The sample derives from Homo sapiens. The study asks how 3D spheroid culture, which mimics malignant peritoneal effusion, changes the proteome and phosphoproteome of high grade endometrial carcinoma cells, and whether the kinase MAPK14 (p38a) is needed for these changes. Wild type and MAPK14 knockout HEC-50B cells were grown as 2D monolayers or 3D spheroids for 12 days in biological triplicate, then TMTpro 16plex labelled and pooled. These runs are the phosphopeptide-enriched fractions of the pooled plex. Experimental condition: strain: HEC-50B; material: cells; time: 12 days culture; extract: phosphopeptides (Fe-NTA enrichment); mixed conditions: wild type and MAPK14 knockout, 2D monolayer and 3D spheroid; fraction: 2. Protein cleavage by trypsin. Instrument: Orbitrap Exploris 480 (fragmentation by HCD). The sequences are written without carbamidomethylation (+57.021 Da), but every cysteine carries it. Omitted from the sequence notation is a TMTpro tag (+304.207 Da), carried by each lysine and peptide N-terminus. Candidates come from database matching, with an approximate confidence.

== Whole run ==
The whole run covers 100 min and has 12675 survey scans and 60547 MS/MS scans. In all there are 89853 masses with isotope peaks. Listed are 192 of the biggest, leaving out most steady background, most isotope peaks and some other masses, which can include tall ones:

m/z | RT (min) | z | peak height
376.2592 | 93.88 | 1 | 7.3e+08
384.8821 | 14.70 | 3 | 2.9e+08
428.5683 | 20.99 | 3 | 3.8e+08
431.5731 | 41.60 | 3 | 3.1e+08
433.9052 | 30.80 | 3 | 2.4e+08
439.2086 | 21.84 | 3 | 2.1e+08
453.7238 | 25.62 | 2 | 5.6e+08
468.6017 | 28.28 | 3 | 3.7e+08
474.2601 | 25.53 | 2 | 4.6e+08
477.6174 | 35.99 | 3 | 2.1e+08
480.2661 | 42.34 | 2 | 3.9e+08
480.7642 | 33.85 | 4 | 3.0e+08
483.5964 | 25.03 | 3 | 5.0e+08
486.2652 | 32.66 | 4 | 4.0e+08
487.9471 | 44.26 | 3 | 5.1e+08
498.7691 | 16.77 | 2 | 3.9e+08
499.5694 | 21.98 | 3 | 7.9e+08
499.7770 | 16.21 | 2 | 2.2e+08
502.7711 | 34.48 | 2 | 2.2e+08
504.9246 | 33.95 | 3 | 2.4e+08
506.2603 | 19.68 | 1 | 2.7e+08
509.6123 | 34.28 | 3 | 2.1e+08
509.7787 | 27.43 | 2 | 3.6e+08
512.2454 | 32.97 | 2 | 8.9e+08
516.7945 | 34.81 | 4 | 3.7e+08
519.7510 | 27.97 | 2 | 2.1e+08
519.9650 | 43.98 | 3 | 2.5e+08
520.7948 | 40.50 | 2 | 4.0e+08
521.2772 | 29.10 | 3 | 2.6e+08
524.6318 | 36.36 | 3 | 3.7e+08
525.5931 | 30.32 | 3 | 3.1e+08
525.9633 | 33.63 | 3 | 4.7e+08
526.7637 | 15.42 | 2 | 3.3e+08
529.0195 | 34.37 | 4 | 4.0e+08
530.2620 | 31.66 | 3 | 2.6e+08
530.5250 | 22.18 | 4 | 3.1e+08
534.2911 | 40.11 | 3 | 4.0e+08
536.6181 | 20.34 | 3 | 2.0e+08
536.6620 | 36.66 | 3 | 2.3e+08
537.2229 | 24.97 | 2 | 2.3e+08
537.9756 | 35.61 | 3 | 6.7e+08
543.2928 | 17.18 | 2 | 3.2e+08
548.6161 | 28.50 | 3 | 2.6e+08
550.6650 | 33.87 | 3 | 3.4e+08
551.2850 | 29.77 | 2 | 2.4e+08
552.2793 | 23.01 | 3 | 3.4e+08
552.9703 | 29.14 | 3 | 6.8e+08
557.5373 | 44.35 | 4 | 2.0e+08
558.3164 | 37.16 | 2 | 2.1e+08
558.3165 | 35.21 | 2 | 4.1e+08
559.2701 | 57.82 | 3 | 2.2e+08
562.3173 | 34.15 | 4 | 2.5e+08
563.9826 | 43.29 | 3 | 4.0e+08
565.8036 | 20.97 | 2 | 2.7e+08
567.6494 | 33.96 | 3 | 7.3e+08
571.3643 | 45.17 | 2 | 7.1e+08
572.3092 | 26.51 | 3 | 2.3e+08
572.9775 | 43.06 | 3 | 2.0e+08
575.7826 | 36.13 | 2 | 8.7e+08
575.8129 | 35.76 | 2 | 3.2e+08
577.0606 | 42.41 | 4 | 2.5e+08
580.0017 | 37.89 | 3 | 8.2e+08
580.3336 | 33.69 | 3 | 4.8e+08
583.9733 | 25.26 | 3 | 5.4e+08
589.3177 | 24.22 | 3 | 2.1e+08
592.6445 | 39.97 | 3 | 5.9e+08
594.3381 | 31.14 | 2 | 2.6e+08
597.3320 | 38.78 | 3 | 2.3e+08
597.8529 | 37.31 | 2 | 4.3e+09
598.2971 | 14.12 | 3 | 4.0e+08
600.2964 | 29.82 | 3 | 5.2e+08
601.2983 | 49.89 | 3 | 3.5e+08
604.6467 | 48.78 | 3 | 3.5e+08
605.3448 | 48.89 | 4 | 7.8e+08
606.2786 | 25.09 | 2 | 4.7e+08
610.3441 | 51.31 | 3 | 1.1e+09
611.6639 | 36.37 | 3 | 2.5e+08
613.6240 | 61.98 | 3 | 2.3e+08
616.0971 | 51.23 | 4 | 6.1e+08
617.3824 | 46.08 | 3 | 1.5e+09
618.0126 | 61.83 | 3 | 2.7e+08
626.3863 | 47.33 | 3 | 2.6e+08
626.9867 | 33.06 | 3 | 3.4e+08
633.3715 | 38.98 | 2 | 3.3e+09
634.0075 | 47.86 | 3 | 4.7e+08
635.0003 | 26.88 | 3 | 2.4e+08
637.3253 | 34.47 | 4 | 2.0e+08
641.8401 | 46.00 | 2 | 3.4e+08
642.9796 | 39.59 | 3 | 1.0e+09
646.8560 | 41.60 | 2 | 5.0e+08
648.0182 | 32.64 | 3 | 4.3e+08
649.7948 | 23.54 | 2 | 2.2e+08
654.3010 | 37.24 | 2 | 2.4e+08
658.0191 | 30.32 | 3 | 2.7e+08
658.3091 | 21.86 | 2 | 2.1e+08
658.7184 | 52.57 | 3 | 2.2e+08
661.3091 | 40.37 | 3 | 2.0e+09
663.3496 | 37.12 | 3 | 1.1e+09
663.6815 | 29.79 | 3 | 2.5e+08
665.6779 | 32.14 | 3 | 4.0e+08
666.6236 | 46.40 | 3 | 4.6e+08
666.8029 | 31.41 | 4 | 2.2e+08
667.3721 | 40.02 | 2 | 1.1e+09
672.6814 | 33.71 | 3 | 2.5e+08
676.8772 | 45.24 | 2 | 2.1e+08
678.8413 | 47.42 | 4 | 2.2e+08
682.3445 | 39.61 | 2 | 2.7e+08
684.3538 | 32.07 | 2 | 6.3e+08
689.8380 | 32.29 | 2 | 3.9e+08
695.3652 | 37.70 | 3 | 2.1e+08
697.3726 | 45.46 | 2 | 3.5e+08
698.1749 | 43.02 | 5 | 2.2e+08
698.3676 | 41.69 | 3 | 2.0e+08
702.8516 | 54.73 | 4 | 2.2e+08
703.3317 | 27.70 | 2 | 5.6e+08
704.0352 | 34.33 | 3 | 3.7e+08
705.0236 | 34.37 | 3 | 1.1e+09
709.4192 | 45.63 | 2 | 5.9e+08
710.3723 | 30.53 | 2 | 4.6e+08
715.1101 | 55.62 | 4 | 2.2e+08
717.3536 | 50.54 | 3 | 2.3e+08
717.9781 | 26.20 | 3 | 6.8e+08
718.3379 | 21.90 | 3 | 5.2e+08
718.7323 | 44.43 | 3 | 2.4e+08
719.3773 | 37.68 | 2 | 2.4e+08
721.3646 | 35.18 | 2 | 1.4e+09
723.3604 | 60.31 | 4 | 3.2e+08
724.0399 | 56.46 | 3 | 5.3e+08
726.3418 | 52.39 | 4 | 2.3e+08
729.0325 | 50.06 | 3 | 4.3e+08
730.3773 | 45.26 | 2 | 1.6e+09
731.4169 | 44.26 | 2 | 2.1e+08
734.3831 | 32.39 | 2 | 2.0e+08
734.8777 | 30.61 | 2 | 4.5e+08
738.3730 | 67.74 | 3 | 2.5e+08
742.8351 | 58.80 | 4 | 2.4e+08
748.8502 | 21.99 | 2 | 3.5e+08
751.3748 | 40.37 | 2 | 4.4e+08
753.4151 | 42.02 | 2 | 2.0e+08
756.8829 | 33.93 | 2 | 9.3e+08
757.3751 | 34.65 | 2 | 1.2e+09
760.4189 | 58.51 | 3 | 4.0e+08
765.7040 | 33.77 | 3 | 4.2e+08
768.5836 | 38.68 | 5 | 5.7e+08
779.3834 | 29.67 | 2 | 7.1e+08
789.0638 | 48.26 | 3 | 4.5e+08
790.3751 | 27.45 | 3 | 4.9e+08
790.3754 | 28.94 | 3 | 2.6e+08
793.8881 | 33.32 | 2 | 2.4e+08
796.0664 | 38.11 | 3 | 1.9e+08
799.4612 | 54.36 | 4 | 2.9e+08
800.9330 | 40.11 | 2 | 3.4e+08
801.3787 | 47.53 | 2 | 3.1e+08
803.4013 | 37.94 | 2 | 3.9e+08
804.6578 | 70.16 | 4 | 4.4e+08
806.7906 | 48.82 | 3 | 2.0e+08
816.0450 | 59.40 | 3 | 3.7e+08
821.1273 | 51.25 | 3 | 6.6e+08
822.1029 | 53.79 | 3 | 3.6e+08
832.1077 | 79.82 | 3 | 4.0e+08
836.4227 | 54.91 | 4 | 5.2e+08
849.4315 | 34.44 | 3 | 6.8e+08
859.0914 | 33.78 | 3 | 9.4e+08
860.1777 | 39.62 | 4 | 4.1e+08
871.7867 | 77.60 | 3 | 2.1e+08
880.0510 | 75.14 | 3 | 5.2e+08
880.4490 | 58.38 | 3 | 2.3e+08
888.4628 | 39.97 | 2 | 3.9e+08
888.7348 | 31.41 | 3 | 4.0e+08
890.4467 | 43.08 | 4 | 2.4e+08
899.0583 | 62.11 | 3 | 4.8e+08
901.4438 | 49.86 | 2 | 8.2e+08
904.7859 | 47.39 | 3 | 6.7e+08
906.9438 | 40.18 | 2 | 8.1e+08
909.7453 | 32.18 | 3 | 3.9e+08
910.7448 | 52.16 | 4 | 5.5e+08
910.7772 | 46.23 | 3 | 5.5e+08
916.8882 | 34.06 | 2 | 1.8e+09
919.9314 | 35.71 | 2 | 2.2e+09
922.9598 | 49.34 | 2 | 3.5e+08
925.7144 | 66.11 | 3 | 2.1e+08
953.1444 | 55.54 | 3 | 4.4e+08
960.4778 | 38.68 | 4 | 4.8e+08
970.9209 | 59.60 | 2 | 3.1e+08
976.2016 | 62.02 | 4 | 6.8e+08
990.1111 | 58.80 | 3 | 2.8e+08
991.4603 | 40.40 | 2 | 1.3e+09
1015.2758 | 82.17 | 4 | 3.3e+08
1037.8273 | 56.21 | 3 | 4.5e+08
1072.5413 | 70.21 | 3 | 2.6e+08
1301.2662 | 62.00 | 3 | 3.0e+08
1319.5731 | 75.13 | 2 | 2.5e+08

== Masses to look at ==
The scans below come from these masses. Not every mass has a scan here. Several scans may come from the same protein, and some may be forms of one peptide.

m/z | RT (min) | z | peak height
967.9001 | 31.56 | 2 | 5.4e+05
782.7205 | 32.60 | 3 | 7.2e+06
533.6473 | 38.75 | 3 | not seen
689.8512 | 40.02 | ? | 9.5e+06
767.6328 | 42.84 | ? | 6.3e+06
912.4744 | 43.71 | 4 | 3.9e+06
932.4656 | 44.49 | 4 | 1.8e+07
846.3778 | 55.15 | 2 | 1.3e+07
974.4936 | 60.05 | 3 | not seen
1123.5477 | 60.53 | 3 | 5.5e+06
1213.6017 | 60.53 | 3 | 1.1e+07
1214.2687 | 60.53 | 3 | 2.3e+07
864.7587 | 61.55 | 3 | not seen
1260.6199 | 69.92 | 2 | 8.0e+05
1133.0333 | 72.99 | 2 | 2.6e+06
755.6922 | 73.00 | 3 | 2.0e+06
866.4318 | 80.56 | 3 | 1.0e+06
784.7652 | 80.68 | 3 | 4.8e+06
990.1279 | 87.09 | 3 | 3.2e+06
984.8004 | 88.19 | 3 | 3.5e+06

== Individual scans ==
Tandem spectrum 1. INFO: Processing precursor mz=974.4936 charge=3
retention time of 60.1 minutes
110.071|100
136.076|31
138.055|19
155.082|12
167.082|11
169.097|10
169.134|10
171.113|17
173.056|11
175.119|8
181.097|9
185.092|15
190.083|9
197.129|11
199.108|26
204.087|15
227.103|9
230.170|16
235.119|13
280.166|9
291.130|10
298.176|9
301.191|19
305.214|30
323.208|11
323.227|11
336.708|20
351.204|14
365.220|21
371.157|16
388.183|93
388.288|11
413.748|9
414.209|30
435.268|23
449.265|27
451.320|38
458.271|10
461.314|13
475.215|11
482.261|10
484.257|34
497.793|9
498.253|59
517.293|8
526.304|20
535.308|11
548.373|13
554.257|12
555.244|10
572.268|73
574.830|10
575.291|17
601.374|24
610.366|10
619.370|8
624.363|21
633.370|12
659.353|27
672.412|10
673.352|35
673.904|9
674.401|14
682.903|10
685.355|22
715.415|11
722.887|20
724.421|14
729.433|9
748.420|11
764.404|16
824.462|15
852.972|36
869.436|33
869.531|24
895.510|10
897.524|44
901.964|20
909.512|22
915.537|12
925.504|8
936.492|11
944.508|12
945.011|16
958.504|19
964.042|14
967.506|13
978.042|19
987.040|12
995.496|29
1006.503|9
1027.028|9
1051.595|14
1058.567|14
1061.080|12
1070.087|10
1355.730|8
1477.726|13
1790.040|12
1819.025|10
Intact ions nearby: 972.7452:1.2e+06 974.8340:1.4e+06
Matches:
- RAS[+79.9663]AGPAPGPVVTAEGLHPSLPSPTGN: 90%
Identified fragments:
190.083,y2
291.130,y3
388.183,y4
475.215,y5
572.268,y6
685.355,y7
869.436,y9
1006.503,y10
1477.726,y15
461.314,b1
414.209,b5 2+
995.496,b7
498.253,b7 2+
575.291,b9 2+
673.352,b11 2+
722.887,b12 2+
901.964,b16 2+
958.504,b17 2+
1027.028,b18 2+
173.056,y2-NH3
371.157,y4-NH3
554.257,y6-H2O
555.244,y6-NH3
601.374,b3-H3PO4
301.191,b3-H3PO4 2+
672.412,b4-H3PO4
336.708,b4-H3PO4 2+
729.433,b5-H3PO4
365.220,b5-H3PO4 2+
413.748,b6-H3PO4 2+
897.524,b7-H3PO4
449.265,b7-H3PO4 2+
497.793,b8-H3PO4 2+
1051.595,b9-H3PO4
526.304,b9-H3PO4 2+
574.830,b10-H3PO4 2+
624.363,b11-H3PO4 2+
673.904,b12-H3PO4 2+
724.421,b13-H3PO4 2+
764.404,b13-H2O 2+
824.462,b15-H3PO4 2+
852.972,b16-H3PO4 2+
909.512,b17-H3PO4 2+
978.042,b18-H3PO4 2+
1070.087,b20-H3PO4 2+
967.506,a7
155.082,internal GP
167.082,internal PS-H2O
169.097,internal PA
169.134,internal PV-CO
171.113,internal GL
181.097,internal PT-H2O
185.092,internal PS
197.129,internal PV
199.108,internal PT
235.119,internal HP
280.166,internal PSL-H2O
298.176,internal PSL
351.204,internal PGPV
482.261,internal PSLPS
110.071,imm(H)
305.214,cleaved tag
674.401,b12-H3PO4 2+ isotope

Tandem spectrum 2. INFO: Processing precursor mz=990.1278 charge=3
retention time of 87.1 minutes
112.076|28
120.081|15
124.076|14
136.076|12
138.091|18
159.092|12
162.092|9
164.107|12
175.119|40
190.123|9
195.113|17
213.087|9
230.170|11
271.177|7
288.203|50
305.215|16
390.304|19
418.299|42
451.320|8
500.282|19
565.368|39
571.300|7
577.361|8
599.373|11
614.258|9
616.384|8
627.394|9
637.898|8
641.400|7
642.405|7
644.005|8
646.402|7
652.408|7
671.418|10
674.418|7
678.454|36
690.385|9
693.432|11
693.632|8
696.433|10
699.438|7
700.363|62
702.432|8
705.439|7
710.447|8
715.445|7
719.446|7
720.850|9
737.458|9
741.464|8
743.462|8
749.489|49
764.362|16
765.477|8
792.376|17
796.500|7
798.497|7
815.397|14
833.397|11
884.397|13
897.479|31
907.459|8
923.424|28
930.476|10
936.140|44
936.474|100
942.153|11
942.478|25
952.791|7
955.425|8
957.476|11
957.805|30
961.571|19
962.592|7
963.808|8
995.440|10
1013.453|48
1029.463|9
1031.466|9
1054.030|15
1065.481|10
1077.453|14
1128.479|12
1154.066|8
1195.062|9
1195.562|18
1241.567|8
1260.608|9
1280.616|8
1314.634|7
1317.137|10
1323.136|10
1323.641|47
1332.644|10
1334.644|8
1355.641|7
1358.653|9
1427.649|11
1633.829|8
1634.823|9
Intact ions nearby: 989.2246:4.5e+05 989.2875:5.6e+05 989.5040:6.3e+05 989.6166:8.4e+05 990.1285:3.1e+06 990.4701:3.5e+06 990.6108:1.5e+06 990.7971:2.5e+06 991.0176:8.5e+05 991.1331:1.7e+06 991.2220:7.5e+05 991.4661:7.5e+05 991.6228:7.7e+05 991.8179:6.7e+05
Matches:
- LFLAPDFDRWLDES[+79.9663]DAEM[+15.9949]ELR: 99%
Identified fragments:
175.119,y1
288.203,y2
764.362,y6
418.299,b1
565.368,b2
678.454,b3
749.489,b4
961.571,b6
690.385,b9 2+
897.479,b12 2+
271.177,y2-NH3
500.282,y4-CH4SO
700.363,y6-CH4SO
1077.453,y9-H3PO4
955.425,y15-H3PO4 2+
1054.030,b15-H3PO4 2+
1154.066,b17-H3PO4 2+
390.304,a1
957.476,prec-H3PO4 3+
571.300,internal DRWL
120.081,imm(F)
159.092,imm(W)
305.215,cleaved tag
957.805,prec-H3PO4 3+ isotope

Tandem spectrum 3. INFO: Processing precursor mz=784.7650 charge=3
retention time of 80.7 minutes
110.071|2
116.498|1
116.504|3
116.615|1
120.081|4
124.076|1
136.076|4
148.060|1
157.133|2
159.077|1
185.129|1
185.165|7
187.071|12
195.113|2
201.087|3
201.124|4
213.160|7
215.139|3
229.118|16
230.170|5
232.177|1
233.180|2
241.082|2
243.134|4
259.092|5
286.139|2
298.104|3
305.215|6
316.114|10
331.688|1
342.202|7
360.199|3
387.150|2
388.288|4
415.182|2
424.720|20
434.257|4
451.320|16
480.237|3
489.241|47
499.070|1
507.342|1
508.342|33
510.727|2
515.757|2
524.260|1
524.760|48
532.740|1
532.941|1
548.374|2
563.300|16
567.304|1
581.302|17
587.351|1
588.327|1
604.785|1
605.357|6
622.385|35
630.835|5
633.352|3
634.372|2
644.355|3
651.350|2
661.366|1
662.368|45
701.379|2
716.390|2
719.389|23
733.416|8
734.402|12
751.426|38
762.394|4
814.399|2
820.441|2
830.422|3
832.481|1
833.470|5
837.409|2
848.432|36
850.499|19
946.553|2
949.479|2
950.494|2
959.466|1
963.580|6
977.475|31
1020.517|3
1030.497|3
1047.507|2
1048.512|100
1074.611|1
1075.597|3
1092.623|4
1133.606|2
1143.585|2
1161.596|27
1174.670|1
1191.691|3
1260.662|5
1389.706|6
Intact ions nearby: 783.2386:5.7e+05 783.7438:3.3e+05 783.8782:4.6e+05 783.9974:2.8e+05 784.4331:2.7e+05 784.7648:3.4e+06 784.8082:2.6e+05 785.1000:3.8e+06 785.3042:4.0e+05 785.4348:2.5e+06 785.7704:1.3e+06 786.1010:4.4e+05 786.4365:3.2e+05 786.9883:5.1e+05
Matches:
- EEVGEEAIVELVENGK: 99%
Identified fragments:
451.320,y1
508.342,y2
622.385,y3
751.426,y4
850.499,y5
963.580,y6
1092.623,y7
1191.691,y8
434.257,b1
563.300,b2
662.368,b3
719.389,b4
848.432,b5
977.475,b6
1048.512,b7
1161.596,b8
1260.662,b9
1389.706,b10
605.357,y3-NH3
733.416,y4-H2O
734.402,y4-NH3
832.481,y5-H2O
833.470,y5-NH3
946.553,y6-NH3
1074.611,y7-H2O
1075.597,y7-NH3
1174.670,y8-NH3
644.355,b3-H2O
701.379,b4-H2O
830.422,b5-H2O
959.466,b6-H2O
1030.497,b7-H2O
1143.585,b8-H2O
634.372,a3
820.441,a5
949.479,a6
1020.517,a7
1133.606,a8
157.133,internal AI-CO
159.077,internal GE-CO
185.129,internal AI
185.165,internal IV-CO
187.071,internal GE
201.087,internal EA
201.124,internal EV-CO
213.160,internal IV
215.139,internal EL-CO
229.118,internal EV
241.082,internal EE-H2O
243.134,internal EL
259.092,internal EE
286.139,internal EVG
298.104,internal GEE-H2O
316.114,internal GEE
342.202,internal IVE
387.150,internal GEEA
415.182,internal EVGE
305.215,cleaved tag

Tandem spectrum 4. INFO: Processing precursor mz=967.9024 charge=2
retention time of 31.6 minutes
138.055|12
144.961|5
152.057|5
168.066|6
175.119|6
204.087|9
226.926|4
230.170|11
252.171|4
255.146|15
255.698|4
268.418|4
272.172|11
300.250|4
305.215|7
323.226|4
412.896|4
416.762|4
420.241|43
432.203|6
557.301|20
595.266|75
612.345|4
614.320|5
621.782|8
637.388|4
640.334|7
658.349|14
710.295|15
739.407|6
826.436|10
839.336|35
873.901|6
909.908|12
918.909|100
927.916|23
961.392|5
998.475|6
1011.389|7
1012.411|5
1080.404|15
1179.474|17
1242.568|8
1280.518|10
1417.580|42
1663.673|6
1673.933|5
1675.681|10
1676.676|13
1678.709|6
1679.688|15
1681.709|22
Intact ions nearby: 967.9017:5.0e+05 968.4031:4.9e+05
Matches:
- DHTVS[+79.9663]GDEDYCPR: 99%
Identified fragments:
175.119,y1
272.172,y2
432.203,y3
595.266,y4
710.295,y5
839.336,y6
1011.389,y8
420.241,b1
557.301,b2
658.349,b3
255.146,y2-NH3
1080.404,y9-H3PO4
1179.474,y10-H3PO4
1280.518,y11-H3PO4
1417.580,y12-H3PO4
640.334,b3-H2O
739.407,b4-H2O
826.436,b5-H3PO4
1242.568,b9-H3PO4
621.782,b9-H3PO4 2+
918.909,prec-H3PO4 2+
305.215,cleaved tag

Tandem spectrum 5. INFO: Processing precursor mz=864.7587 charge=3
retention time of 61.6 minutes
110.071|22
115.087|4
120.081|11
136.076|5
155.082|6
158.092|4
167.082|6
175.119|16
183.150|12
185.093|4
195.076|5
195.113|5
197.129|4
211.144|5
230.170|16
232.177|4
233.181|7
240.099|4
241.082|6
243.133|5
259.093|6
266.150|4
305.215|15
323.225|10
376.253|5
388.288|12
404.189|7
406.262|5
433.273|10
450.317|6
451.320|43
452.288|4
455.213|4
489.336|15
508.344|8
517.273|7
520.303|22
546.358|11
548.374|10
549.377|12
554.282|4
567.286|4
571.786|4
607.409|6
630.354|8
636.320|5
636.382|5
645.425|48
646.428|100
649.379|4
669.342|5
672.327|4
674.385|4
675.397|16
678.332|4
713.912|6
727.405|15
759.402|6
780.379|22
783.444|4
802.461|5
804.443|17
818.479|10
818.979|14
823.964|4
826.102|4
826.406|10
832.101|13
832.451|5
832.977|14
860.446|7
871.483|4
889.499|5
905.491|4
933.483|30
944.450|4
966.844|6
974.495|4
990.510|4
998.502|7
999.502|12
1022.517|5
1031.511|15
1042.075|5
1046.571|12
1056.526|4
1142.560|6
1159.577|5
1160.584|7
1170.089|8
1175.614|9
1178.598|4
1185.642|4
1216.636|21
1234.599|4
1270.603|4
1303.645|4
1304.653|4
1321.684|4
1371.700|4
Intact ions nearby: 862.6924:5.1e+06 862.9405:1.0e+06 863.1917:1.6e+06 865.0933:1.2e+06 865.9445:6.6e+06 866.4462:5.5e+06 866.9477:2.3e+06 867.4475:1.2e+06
Matches:
- QLEEELEEEQGNTELINDR: 99%
Identified fragments:
175.119,y1
404.189,y3
517.273,y4
630.354,y5
759.402,y6
860.446,y7
974.495,y8
1031.511,y9
1159.577,y10
433.273,b1
546.358,b2
675.397,b3
804.443,b4
933.483,b5
1046.571,b6
1175.614,b7
1304.653,b8
158.092,y1-NH3
1270.603,y11-H2O
905.491,a5
305.215,cleaved tag
1160.584,y10 isotope

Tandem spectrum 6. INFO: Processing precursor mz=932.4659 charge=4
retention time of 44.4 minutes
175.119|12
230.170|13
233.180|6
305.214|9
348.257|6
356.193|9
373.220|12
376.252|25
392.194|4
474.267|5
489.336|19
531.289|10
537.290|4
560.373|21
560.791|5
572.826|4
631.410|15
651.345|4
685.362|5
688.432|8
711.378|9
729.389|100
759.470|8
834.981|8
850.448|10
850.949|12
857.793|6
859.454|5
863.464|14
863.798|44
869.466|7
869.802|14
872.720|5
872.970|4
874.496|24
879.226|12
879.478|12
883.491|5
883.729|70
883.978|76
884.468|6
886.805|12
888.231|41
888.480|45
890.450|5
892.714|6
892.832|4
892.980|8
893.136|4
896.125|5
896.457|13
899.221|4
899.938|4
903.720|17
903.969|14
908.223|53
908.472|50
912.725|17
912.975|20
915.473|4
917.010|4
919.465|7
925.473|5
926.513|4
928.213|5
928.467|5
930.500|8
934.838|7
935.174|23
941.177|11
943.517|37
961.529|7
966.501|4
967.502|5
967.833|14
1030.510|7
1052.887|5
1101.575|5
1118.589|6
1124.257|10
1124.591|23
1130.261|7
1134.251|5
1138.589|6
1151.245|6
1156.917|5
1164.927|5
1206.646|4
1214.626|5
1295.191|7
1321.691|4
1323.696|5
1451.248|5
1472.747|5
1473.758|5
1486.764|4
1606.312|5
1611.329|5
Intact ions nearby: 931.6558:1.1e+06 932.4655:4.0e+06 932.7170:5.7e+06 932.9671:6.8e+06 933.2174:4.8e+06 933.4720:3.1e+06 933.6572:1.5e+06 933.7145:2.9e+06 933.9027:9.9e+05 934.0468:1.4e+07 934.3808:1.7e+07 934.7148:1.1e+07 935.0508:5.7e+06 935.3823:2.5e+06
Matches:
- ALAAGADS[+79.9663]PKTEEARPS[+79.9663]PAPGPGTPTGTPTR: 45%
- ALAAGADSPKT[+79.9663]EEARPS[+79.9663]PAPGPGTPTGTPTR: 30%
- ALAAGADS[+79.9663]PKT[+79.9663]EEARPSPAPGPGTPTGTPTR: 10%
- ALAAGADS[+79.9663]PKTEEARPSPAPGPGT[+79.9663]PTGTPTR: 5%
Localization is not certain.
Identified fragments for the leading candidate:
175.119,y1
373.220,y3
474.267,y4
531.289,y5
729.389,y7
1138.589,y12
376.252,b1
489.336,b2
560.373,b3
631.410,b4
688.432,b5
759.470,b6
874.496,b7
356.193,y3-NH3
711.378,y7-H2O
966.501,y10-H2O
560.791,y12-H2O 2+
1472.747,y16-H3PO4
850.448,y18-H3PO4 2+
943.517,b8-H3PO4
1118.589,b16-H2O 2+
348.257,a1
928.213,prec-NH3 4+
305.214,cleaved tag
850.949,y18-H3PO4 2+ isotope
928.467,prec-NH3 4+ isotope
1473.758,y16-H3PO4 isotope

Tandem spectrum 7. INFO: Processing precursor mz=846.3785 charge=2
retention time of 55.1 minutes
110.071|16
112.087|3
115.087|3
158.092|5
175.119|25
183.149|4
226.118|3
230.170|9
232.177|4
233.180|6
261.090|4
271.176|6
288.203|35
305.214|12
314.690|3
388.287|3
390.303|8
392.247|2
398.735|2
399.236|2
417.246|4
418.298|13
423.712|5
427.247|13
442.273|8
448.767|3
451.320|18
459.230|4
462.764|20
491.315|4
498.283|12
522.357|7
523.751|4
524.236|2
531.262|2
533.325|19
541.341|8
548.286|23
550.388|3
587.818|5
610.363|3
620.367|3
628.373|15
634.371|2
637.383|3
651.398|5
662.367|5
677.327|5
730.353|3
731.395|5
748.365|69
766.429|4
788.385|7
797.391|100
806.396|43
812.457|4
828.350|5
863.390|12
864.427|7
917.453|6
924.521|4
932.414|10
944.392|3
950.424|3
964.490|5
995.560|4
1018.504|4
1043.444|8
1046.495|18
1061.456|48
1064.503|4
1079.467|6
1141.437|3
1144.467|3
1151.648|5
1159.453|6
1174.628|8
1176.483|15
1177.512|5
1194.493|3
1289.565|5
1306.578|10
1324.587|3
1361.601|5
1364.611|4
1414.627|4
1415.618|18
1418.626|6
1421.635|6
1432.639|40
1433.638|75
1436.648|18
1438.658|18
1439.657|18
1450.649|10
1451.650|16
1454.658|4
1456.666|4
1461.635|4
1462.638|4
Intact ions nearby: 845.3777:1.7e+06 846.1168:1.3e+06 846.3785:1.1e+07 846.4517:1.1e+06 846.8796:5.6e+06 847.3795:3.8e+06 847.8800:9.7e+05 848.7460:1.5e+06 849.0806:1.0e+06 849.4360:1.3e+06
Relative to scan 2, this peptide measures about 1276.62 Da lighter. The peaks in common include scan 2's b1, y1 and y2.
Matches:
- LDES[+79.9663]DAEMELR: 99%
Identified fragments:
175.119,y1
288.203,y2
417.246,y3
548.286,y4
677.327,y5
748.365,y6
863.390,y7
418.298,b1
533.325,b2
662.367,b3
944.392,b5
1144.467,b7
158.092,y1-NH3
271.176,y2-NH3
399.236,y3-H2O
531.262,y4-NH3
730.353,y6-H2O
932.414,y8-H3PO4
1061.456,y9-H3PO4
1176.483,y10-H3PO4
731.395,b4-H3PO4
917.453,b6-H3PO4
1046.495,b7-H3PO4
1306.578,b9-H3PO4
390.303,a1
634.371,a3
797.391,prec-H3PO4 2+
261.090,internal EM
112.087,imm(R-NH3)
305.214,cleaved tag

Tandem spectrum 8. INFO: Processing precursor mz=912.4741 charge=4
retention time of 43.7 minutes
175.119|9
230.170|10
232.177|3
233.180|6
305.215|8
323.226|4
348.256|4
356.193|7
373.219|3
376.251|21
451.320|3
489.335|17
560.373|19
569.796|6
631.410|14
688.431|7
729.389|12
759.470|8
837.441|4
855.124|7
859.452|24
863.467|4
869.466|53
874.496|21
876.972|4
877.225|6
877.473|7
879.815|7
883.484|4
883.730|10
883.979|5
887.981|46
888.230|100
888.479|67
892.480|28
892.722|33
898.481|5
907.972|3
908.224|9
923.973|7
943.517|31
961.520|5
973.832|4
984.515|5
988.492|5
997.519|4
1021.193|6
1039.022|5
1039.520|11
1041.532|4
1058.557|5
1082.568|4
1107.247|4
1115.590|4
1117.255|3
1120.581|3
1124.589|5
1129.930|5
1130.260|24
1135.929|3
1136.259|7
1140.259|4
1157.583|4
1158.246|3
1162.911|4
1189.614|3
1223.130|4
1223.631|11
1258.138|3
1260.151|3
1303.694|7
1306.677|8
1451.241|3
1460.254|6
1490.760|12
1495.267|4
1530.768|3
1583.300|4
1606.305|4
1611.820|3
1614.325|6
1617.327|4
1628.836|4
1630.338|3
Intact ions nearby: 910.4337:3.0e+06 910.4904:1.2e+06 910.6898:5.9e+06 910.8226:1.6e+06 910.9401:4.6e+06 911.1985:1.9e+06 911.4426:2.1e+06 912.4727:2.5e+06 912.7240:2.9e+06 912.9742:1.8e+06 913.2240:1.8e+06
Matches:
- ALAAGADS[+79.9663]PKTEEARPSPAPGPGTPTGTPTR: 95%
- ALAAGADSPKT[+79.9663]EEARPSPAPGPGTPTGTPTR: 5%
Localization is not certain.
Identified fragments for the leading candidate:
175.119,y1
373.219,y3
729.389,y7
984.515,y10
1041.532,y11
569.796,y12 2+
1306.677,y14
1490.760,y16
859.452,y18 2+
923.973,y19 2+
988.492,y20 2+
1039.022,y21 2+
376.251,b1
489.335,b2
560.373,b3
631.410,b4
688.431,b5
759.470,b6
874.496,b7
356.193,y3-NH3
1120.581,y12-H2O
1495.267,y28-H3PO4 2+
943.517,b8-H3PO4
1451.241,b24-NH3 2+
348.256,a1
887.981,prec-H3PO4 4+
907.972,prec-H2O 4+
908.224,prec-NH3 4+
305.215,cleaved tag
888.230,prec-H3PO4 4+ isotope
888.479,prec-H3PO4 4+ 2nd isotope
1039.520,y21 2+ isotope

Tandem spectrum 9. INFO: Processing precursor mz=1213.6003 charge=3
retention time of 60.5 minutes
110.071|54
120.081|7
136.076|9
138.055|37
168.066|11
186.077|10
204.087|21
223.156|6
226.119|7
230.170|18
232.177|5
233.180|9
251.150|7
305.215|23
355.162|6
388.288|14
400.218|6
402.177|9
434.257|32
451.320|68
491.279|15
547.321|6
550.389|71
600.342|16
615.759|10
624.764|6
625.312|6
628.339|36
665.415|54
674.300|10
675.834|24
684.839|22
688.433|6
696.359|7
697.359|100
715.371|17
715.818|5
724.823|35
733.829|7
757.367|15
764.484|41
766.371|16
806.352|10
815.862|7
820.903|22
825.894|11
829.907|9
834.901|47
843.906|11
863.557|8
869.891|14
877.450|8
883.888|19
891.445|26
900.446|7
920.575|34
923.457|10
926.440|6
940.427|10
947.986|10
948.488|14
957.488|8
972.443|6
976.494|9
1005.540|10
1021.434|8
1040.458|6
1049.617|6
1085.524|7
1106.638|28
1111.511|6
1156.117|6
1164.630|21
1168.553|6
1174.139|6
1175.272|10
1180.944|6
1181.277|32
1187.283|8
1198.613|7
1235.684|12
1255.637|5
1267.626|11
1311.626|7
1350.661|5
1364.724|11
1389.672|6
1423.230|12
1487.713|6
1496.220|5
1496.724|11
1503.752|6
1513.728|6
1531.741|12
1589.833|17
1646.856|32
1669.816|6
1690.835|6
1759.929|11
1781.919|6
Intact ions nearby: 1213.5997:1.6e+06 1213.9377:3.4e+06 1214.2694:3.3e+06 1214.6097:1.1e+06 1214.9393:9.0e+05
Matches:
- EGHSPEGST[+79.9663]VTYHLLGPQEEGEGVVDVK: 40%
- EGHSPEGSTVT[+79.9663]YHLLGPQEEGEGVVDVK: 30%
- EGHSPEGS[+79.9663]TVTYHLLGPQEEGEGVVDVK: 15%
- EGHS[+79.9663]PEGSTVTYHLLGPQEEGEGVVDVK: 10%
Localization is not certain.
Identified fragments for the leading candidate:
451.320,y1
550.389,y2
665.415,y3
764.484,y4
863.557,y5
920.575,y6
1049.617,y7
1106.638,y8
1235.684,y9
1364.724,y10
1589.833,y12
1646.856,y13
1759.929,y14
1005.540,y16 2+
434.257,b1
491.279,b2
628.339,b3
715.371,b4
1085.524,b8
733.829,b11 2+
883.888,b13 2+
940.427,b14 2+
697.359,b4-H2O
923.457,b6-H2O
1168.553,b9-H3PO4
624.764,b9-H2O 2+
1267.626,b10-H3PO4
674.300,b10-H2O 2+
684.839,b11-H3PO4 2+
724.823,b11-H2O 2+
1531.741,b12-H3PO4
766.371,b12-H3PO4 2+
806.352,b12-H2O 2+
834.901,b13-H3PO4 2+
891.445,b14-H3PO4 2+
947.986,b15-H3PO4 2+
976.494,b16-H3PO4 2+
1496.220,b26-H3PO4 2+
600.342,a3
1180.944,prec-H3PO4 3+
223.156,internal HL-CO
226.119,internal PQ
251.150,internal HL
355.162,internal PQE
402.177,internal TYH
110.071,imm(H)
136.076,imm(Y)
305.215,cleaved tag
948.488,b15-H3PO4 2+ isotope
1496.724,b26-H3PO4 2+ isotope

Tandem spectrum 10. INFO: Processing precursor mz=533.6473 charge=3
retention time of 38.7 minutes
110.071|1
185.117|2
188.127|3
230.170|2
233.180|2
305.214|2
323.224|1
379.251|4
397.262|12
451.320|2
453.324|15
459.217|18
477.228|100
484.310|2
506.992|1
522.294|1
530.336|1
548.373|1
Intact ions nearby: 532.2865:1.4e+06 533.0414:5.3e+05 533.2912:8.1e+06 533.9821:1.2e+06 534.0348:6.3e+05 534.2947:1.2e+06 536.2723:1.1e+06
Matches:
- RS[+79.9663]LLGIRLMR: 60%
Identified fragments:
530.336,b2-H3PO4
305.214,cleaved tag

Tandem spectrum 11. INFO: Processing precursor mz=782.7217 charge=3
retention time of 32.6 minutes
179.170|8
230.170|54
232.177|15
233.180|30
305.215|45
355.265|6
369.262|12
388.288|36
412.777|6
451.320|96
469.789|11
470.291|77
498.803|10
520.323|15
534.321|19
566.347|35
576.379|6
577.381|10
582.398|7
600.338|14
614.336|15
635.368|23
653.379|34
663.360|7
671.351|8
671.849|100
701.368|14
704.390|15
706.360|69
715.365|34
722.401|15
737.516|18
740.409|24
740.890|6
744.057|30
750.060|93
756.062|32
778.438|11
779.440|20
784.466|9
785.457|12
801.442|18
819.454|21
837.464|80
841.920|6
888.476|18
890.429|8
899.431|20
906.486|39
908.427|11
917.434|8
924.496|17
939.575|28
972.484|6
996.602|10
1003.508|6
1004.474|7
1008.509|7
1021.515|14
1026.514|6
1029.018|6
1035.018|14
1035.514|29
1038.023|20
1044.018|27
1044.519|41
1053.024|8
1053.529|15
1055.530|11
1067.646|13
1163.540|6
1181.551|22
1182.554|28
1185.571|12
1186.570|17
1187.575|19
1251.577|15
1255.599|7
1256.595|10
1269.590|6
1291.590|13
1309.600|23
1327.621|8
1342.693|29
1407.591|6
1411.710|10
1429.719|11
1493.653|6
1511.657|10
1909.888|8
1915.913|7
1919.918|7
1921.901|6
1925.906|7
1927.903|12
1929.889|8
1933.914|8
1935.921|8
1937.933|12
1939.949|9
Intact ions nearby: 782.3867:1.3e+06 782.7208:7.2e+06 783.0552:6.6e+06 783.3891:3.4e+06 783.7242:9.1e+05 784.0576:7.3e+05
Matches:
- KSDGACDS[+79.9663]PSSDK: 85%
- KSDGACDSPS[+79.9663]SDK: 10%
Localization is not certain.
Identified fragments for the leading candidate:
451.320,y1
566.347,y2
653.379,y3
740.409,y4
837.464,y5
1407.591,y10
737.516,b1
369.262,b1 2+
412.777,b2 2+
939.575,b3
470.291,b3 2+
996.602,b4
498.803,b4 2+
534.321,b5 2+
614.336,b6 2+
1342.693,b7
671.849,b7 2+
635.368,y3-H2O
722.401,y4-H2O
819.454,y5-H2O
906.486,y6-H3PO4
1021.515,y7-H3PO4
1181.551,y8-H3PO4
1309.600,y10-H3PO4
1511.657,y12-H3PO4
1411.710,b8-H3PO4
706.360,b8-H3PO4 2+
841.920,b11-H3PO4 2+
899.431,b12-H3PO4 2+
750.060,prec-H3PO4 3+
305.215,cleaved tag
1182.554,y8-H3PO4 isotope

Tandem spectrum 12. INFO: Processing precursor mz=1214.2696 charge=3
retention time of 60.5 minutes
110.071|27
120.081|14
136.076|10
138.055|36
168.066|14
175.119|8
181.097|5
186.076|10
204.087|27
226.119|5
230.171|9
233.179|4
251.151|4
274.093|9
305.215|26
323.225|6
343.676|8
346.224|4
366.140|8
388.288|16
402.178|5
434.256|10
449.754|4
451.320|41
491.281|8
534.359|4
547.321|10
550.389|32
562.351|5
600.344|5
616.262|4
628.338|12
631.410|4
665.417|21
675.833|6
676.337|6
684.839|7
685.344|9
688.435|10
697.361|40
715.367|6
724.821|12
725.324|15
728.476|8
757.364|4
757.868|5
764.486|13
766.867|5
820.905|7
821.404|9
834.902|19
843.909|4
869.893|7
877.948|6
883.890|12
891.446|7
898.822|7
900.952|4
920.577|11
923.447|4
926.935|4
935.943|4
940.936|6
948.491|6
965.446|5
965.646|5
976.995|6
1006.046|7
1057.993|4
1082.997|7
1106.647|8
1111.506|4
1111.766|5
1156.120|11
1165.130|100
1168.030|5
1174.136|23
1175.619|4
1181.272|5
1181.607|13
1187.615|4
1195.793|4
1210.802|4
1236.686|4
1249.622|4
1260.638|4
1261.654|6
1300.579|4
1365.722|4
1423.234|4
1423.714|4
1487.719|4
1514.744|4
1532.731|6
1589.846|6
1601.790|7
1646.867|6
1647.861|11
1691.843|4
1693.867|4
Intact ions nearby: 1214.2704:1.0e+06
Matches:
- EGHSPEGS[+79.9663]TVTYHLLGPQEEGEGVVDVK at M+2: 45%
- EGHS[+79.9663]PEGSTVTYHLLGPQEEGEGVVDVK at M+2: 35%
- EGHSPEGST[+79.9663]VTYHLLGPQEEGEGVVDVK at M+2: 15%
- EGHSPEGSTVT[+79.9663]YHLLGPQEEGEGVVDVK at M+2: 5%
Localization is not certain.
Identified fragments for the leading candidate:
451.320,y1
550.389,y2
665.417,y3
764.486,y4
920.577,y6
1106.647,y8
1589.846,y12
1646.867,y13
434.256,b1
491.281,b2
628.338,b3
715.367,b4
883.890,b13 2+
1487.719,b25 2+
697.361,b4-H2O
923.447,b6-H2O
684.839,b11-H3PO4 2+
724.821,b11-H2O 2+
834.902,b13-H3PO4 2+
891.446,b14-H3PO4 2+
600.344,a3
402.178,internal TYH
110.071,imm(H)
136.076,imm(Y)
305.215,cleaved tag
685.344,b11-H3PO4 2+ isotope
725.324,b11-H2O 2+ isotope
1647.861,y13 isotope

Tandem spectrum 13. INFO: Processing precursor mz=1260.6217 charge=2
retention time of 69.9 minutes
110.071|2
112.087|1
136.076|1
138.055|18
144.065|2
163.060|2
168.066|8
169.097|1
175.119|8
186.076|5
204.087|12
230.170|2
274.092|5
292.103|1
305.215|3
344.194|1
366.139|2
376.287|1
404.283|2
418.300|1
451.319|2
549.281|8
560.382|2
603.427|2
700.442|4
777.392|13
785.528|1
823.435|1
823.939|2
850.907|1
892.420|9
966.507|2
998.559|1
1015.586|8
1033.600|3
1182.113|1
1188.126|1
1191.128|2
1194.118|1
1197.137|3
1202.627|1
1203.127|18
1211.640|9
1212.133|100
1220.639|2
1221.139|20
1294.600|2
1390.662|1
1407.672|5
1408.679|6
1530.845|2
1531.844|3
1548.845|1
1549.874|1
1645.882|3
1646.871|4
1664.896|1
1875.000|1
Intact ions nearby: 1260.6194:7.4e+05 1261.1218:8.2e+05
Matches:
- VRAS[+79.9663]LSDLSSLDDVEGMSVR: 75%
- VRASLS[+79.9663]DLSSLDDVEGMSVR: 15%
Localization is not certain.
Identified fragments for the leading candidate:
175.119,y1
549.281,y5
777.392,y7
892.420,y8
1294.600,y12
1407.672,y13
404.283,b1
560.382,b2
344.194,y3-NH3
1390.662,y13-NH3
700.442,b4-H3PO4
1015.586,b7-H3PO4
1530.845,b12-H3PO4
1645.882,b13-H3PO4
823.435,b13-H3PO4 2+
376.287,a1
603.427,a3
1211.640,prec-H3PO4 2+
112.087,imm(R-NH3)
305.215,cleaved tag
823.939,b13-H3PO4 2+ isotope
1408.679,y13 isotope
1531.844,b12-H3PO4 isotope
1646.871,b13-H3PO4 isotope

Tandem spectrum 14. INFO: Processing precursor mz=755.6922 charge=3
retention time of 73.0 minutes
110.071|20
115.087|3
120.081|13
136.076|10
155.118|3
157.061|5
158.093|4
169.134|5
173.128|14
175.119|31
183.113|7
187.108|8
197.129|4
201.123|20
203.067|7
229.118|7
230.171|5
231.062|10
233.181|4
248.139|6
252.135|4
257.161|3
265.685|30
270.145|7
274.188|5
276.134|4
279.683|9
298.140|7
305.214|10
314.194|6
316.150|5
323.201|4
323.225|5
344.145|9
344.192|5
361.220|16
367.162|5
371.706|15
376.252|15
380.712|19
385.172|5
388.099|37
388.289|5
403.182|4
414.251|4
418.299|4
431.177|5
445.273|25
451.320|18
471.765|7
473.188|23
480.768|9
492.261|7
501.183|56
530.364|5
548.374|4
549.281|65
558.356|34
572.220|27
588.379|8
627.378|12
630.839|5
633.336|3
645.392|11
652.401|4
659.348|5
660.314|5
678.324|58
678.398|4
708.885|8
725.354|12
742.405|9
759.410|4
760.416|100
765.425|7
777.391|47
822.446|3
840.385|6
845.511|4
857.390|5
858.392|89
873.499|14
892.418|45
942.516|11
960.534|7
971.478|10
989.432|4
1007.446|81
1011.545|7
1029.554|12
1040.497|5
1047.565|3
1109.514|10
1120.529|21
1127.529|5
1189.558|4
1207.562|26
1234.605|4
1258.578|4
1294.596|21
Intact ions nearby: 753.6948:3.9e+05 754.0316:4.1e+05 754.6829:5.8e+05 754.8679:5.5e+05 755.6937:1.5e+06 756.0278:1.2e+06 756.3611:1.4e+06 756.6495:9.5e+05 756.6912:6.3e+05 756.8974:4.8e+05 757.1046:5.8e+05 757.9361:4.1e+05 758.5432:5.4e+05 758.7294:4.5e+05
Matches:
- AS[+79.9663]LSDLSSLDDVEGMSVR: 99%
Identified fragments:
175.119,y1
274.188,y2
361.220,y3
492.261,y4
549.281,y5
678.324,y6
777.391,y7
892.418,y8
1007.446,y9
1120.529,y10
1207.562,y11
1294.596,y12
376.252,b1
858.392,b5
971.478,b6
158.093,y1-NH3
257.161,y2-NH3
344.192,y3-NH3
660.314,y6-H2O
989.432,y9-H2O
1189.558,y11-H2O
445.273,b2-H3PO4
558.356,b3-H3PO4
645.392,b4-H3PO4
725.354,b4-H2O
760.416,b5-H3PO4
840.385,b5-H2O
873.499,b6-H3PO4
960.534,b7-H3PO4
1040.497,b7-H2O
1047.565,b8-H3PO4
1127.529,b8-H2O
173.128,internal LS-CO
183.113,internal LS-H2O
187.108,internal SV
201.123,internal LS
203.067,internal SD
229.118,internal DL
231.062,internal DD
298.140,internal LSD-H2O
316.150,internal LSD
344.145,internal LDD
403.182,internal SDLS
431.177,internal SLDD
305.214,cleaved tag

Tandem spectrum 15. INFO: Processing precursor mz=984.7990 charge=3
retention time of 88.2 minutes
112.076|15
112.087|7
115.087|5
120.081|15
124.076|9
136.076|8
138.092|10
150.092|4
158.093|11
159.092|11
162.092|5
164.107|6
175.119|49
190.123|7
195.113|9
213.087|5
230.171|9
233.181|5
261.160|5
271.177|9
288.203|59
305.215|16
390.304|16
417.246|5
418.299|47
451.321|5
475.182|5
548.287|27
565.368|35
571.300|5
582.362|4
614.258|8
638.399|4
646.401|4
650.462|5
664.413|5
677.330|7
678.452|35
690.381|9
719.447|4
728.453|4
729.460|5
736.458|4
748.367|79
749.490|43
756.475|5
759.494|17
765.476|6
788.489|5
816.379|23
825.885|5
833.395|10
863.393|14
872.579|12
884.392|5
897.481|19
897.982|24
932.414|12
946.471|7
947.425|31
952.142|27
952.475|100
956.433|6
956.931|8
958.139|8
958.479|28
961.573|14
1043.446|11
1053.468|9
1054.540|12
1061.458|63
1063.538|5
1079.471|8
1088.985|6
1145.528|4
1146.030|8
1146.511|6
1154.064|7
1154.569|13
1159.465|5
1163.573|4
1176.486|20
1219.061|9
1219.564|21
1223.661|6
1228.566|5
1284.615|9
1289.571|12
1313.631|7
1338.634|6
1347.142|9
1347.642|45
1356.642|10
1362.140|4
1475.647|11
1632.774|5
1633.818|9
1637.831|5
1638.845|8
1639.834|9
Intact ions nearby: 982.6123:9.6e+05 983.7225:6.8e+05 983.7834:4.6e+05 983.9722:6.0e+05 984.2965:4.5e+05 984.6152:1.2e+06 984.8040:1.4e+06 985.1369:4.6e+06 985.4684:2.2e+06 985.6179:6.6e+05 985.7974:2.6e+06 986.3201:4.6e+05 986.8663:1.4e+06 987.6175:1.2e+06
Compared with scan 2, this peptide measures about 15.99 Da lighter. The peaks in common include that scan's b2, b3, b4, b6, b9 2+, b12 2+, y1 and y2. Shifted by that mass: scan 2's y6 to 748.367.
Matches:
- LFLAPDFDRWLDES[+79.9663]DAEMELR: 99%
Identified fragments:
175.119,y1
288.203,y2
417.246,y3
548.287,y4
677.330,y5
748.367,y6
863.393,y7
418.299,b1
565.368,b2
678.452,b3
749.490,b4
961.573,b6
1223.661,b8
690.381,b9 2+
897.481,b12 2+
158.093,y1-NH3
271.177,y2-NH3
932.414,y8-H3PO4
1061.458,y9-H3PO4
1176.486,y10-H3PO4
1289.571,y11-H3PO4
1475.647,y12-H3PO4
816.379,y13-H3PO4 2+
947.425,y15-H3PO4 2+
1053.468,y17-H3PO4 2+
1088.985,y18-H3PO4 2+
1145.528,y19-H3PO4 2+
1219.061,y20-H3PO4 2+
1154.064,b17-H3PO4 2+
390.304,a1
650.462,a3
952.142,prec-H3PO4 3+
213.087,internal PD
261.160,internal FL
475.182,internal PDFD
571.300,internal DRWL
112.087,imm(R-NH3)
120.081,imm(F)
159.092,imm(W)
305.215,cleaved tag
897.982,b12 2+ isotope
1146.030,y19-H3PO4 2+ isotope
1154.569,b17-H3PO4 2+ isotope
1219.564,y20-H3PO4 2+ isotope

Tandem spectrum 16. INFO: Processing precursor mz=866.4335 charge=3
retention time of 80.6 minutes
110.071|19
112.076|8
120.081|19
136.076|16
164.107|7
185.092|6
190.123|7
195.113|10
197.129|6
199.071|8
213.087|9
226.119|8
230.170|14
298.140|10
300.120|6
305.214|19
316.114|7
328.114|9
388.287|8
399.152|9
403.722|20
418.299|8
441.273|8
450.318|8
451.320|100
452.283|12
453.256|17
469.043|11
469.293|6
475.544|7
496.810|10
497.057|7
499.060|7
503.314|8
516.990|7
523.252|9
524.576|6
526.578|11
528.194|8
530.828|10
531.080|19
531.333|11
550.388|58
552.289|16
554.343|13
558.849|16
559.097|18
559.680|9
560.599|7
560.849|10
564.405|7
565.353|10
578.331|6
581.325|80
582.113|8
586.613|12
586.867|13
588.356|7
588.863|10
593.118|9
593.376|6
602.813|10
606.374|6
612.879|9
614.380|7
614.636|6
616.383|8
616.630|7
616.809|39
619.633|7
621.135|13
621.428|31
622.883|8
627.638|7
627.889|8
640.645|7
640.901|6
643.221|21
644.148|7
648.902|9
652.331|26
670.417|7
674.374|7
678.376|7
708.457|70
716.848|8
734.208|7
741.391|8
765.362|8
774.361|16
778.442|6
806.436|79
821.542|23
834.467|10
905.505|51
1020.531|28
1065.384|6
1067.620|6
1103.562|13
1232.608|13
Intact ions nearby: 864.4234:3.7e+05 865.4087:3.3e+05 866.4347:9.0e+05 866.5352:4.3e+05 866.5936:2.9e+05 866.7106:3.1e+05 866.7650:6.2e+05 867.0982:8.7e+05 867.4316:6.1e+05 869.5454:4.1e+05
Matches:
- FEPQVDT[+79.9663]EAEDMISAVK: 90%
Identified fragments:
451.320,y1
550.388,y2
621.428,y3
708.457,y4
821.542,y5
452.283,b1
581.325,b2
678.376,b3
806.436,b4
905.505,b5
1020.531,b6
1103.562,b7-H3PO4
1232.608,b8-H3PO4
778.442,a4
226.119,internal PQ
316.114,internal AED
120.081,imm(F)
305.214,cleaved tag

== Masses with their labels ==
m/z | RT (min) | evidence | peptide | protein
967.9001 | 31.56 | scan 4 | DHTVS[+79.9663]GDEDYCPR | BAZ1B
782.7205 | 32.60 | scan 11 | KSDGACDS[+79.9663]PSSDK (site uncertain) | BAZ1B
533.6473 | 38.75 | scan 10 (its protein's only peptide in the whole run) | RS[+79.9663]LLGIRLMR (uncertain) | RAB15, if the peptide is right (rests on one peptide)
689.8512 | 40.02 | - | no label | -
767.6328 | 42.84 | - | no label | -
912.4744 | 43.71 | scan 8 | ALAAGADS[+79.9663]PKTEEARPSPAPGPGTPTGTPTR (site uncertain) | TBC1D10B
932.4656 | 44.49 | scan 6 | ALAAGADS[+79.9663]PKTEEARPS[+79.9663]PAPGPGTPTGTPTR (site uncertain) | TBC1D10B
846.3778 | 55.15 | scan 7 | LDES[+79.9663]DAEMELR | HACD3
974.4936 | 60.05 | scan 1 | RAS[+79.9663]AGPAPGPVVTAEGLHPSLPSPTGN | TBC1D10B
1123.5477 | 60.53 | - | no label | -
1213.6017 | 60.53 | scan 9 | EGHSPEGST[+79.9663]VTYHLLGPQEEGEGVVDVK (site uncertain) | PEX14
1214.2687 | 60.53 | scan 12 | EGHSPEGS[+79.9663]TVTYHLLGPQEEGEGVVDVK at M+2 (site uncertain) | PEX14
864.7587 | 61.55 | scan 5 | QLEEELEEEQGNTELINDR | MYH9
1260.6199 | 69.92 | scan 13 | VRAS[+79.9663]LSDLSSLDDVEGMSVR (site uncertain) | RNF34
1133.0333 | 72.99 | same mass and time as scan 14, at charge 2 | AS[+79.9663]LSDLSSLDDVEGMSVR | RNF34
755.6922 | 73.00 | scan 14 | AS[+79.9663]LSDLSSLDDVEGMSVR | RNF34
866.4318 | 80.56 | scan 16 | FEPQVDT[+79.9663]EAEDMISAVK | BAZ1B
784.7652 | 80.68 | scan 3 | EEVGEEAIVELVENGK | MYH9
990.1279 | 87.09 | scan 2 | LFLAPDFDRWLDES[+79.9663]DAEM[+15.9949]ELR | HACD3
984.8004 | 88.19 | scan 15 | LFLAPDFDRWLDES[+79.9663]DAEMELR | HACD3

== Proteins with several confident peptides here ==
- Scans 1, 6 and 8: 2 peptides of TBC1 domain family member 10B (TBC1D10B, Q4KMP7). These scans cover residues 125-155 and 685-711 of its 808 residues.
- Scans 2, 7 and 15: 2 peptides of Very-long-chain (3R)-3-hydroxyacyl-CoA dehydratase 3 (HACD3, Q9P035). These scans cover residues 101-121 of its 362 residues.
- Scans 3 and 5: 2 peptides of Myosin-9 (MYH9, P35579). These scans cover residues 48-63 and 1733-1751 of its 1960 residues.
- Scans 4, 11 and 16: 3 peptides of Tyrosine-protein kinase BAZ1B (BAZ1B, Q9UIG0). These scans cover residues 151-163, 827-843 and 943-955 of its 1483 residues.
- Scans 13 and 14: 2 peptides of E3 ubiquitin-protein ligase RNF34 (RNF34, Q969K3). These scans cover residues 251-270 of its 372 residues.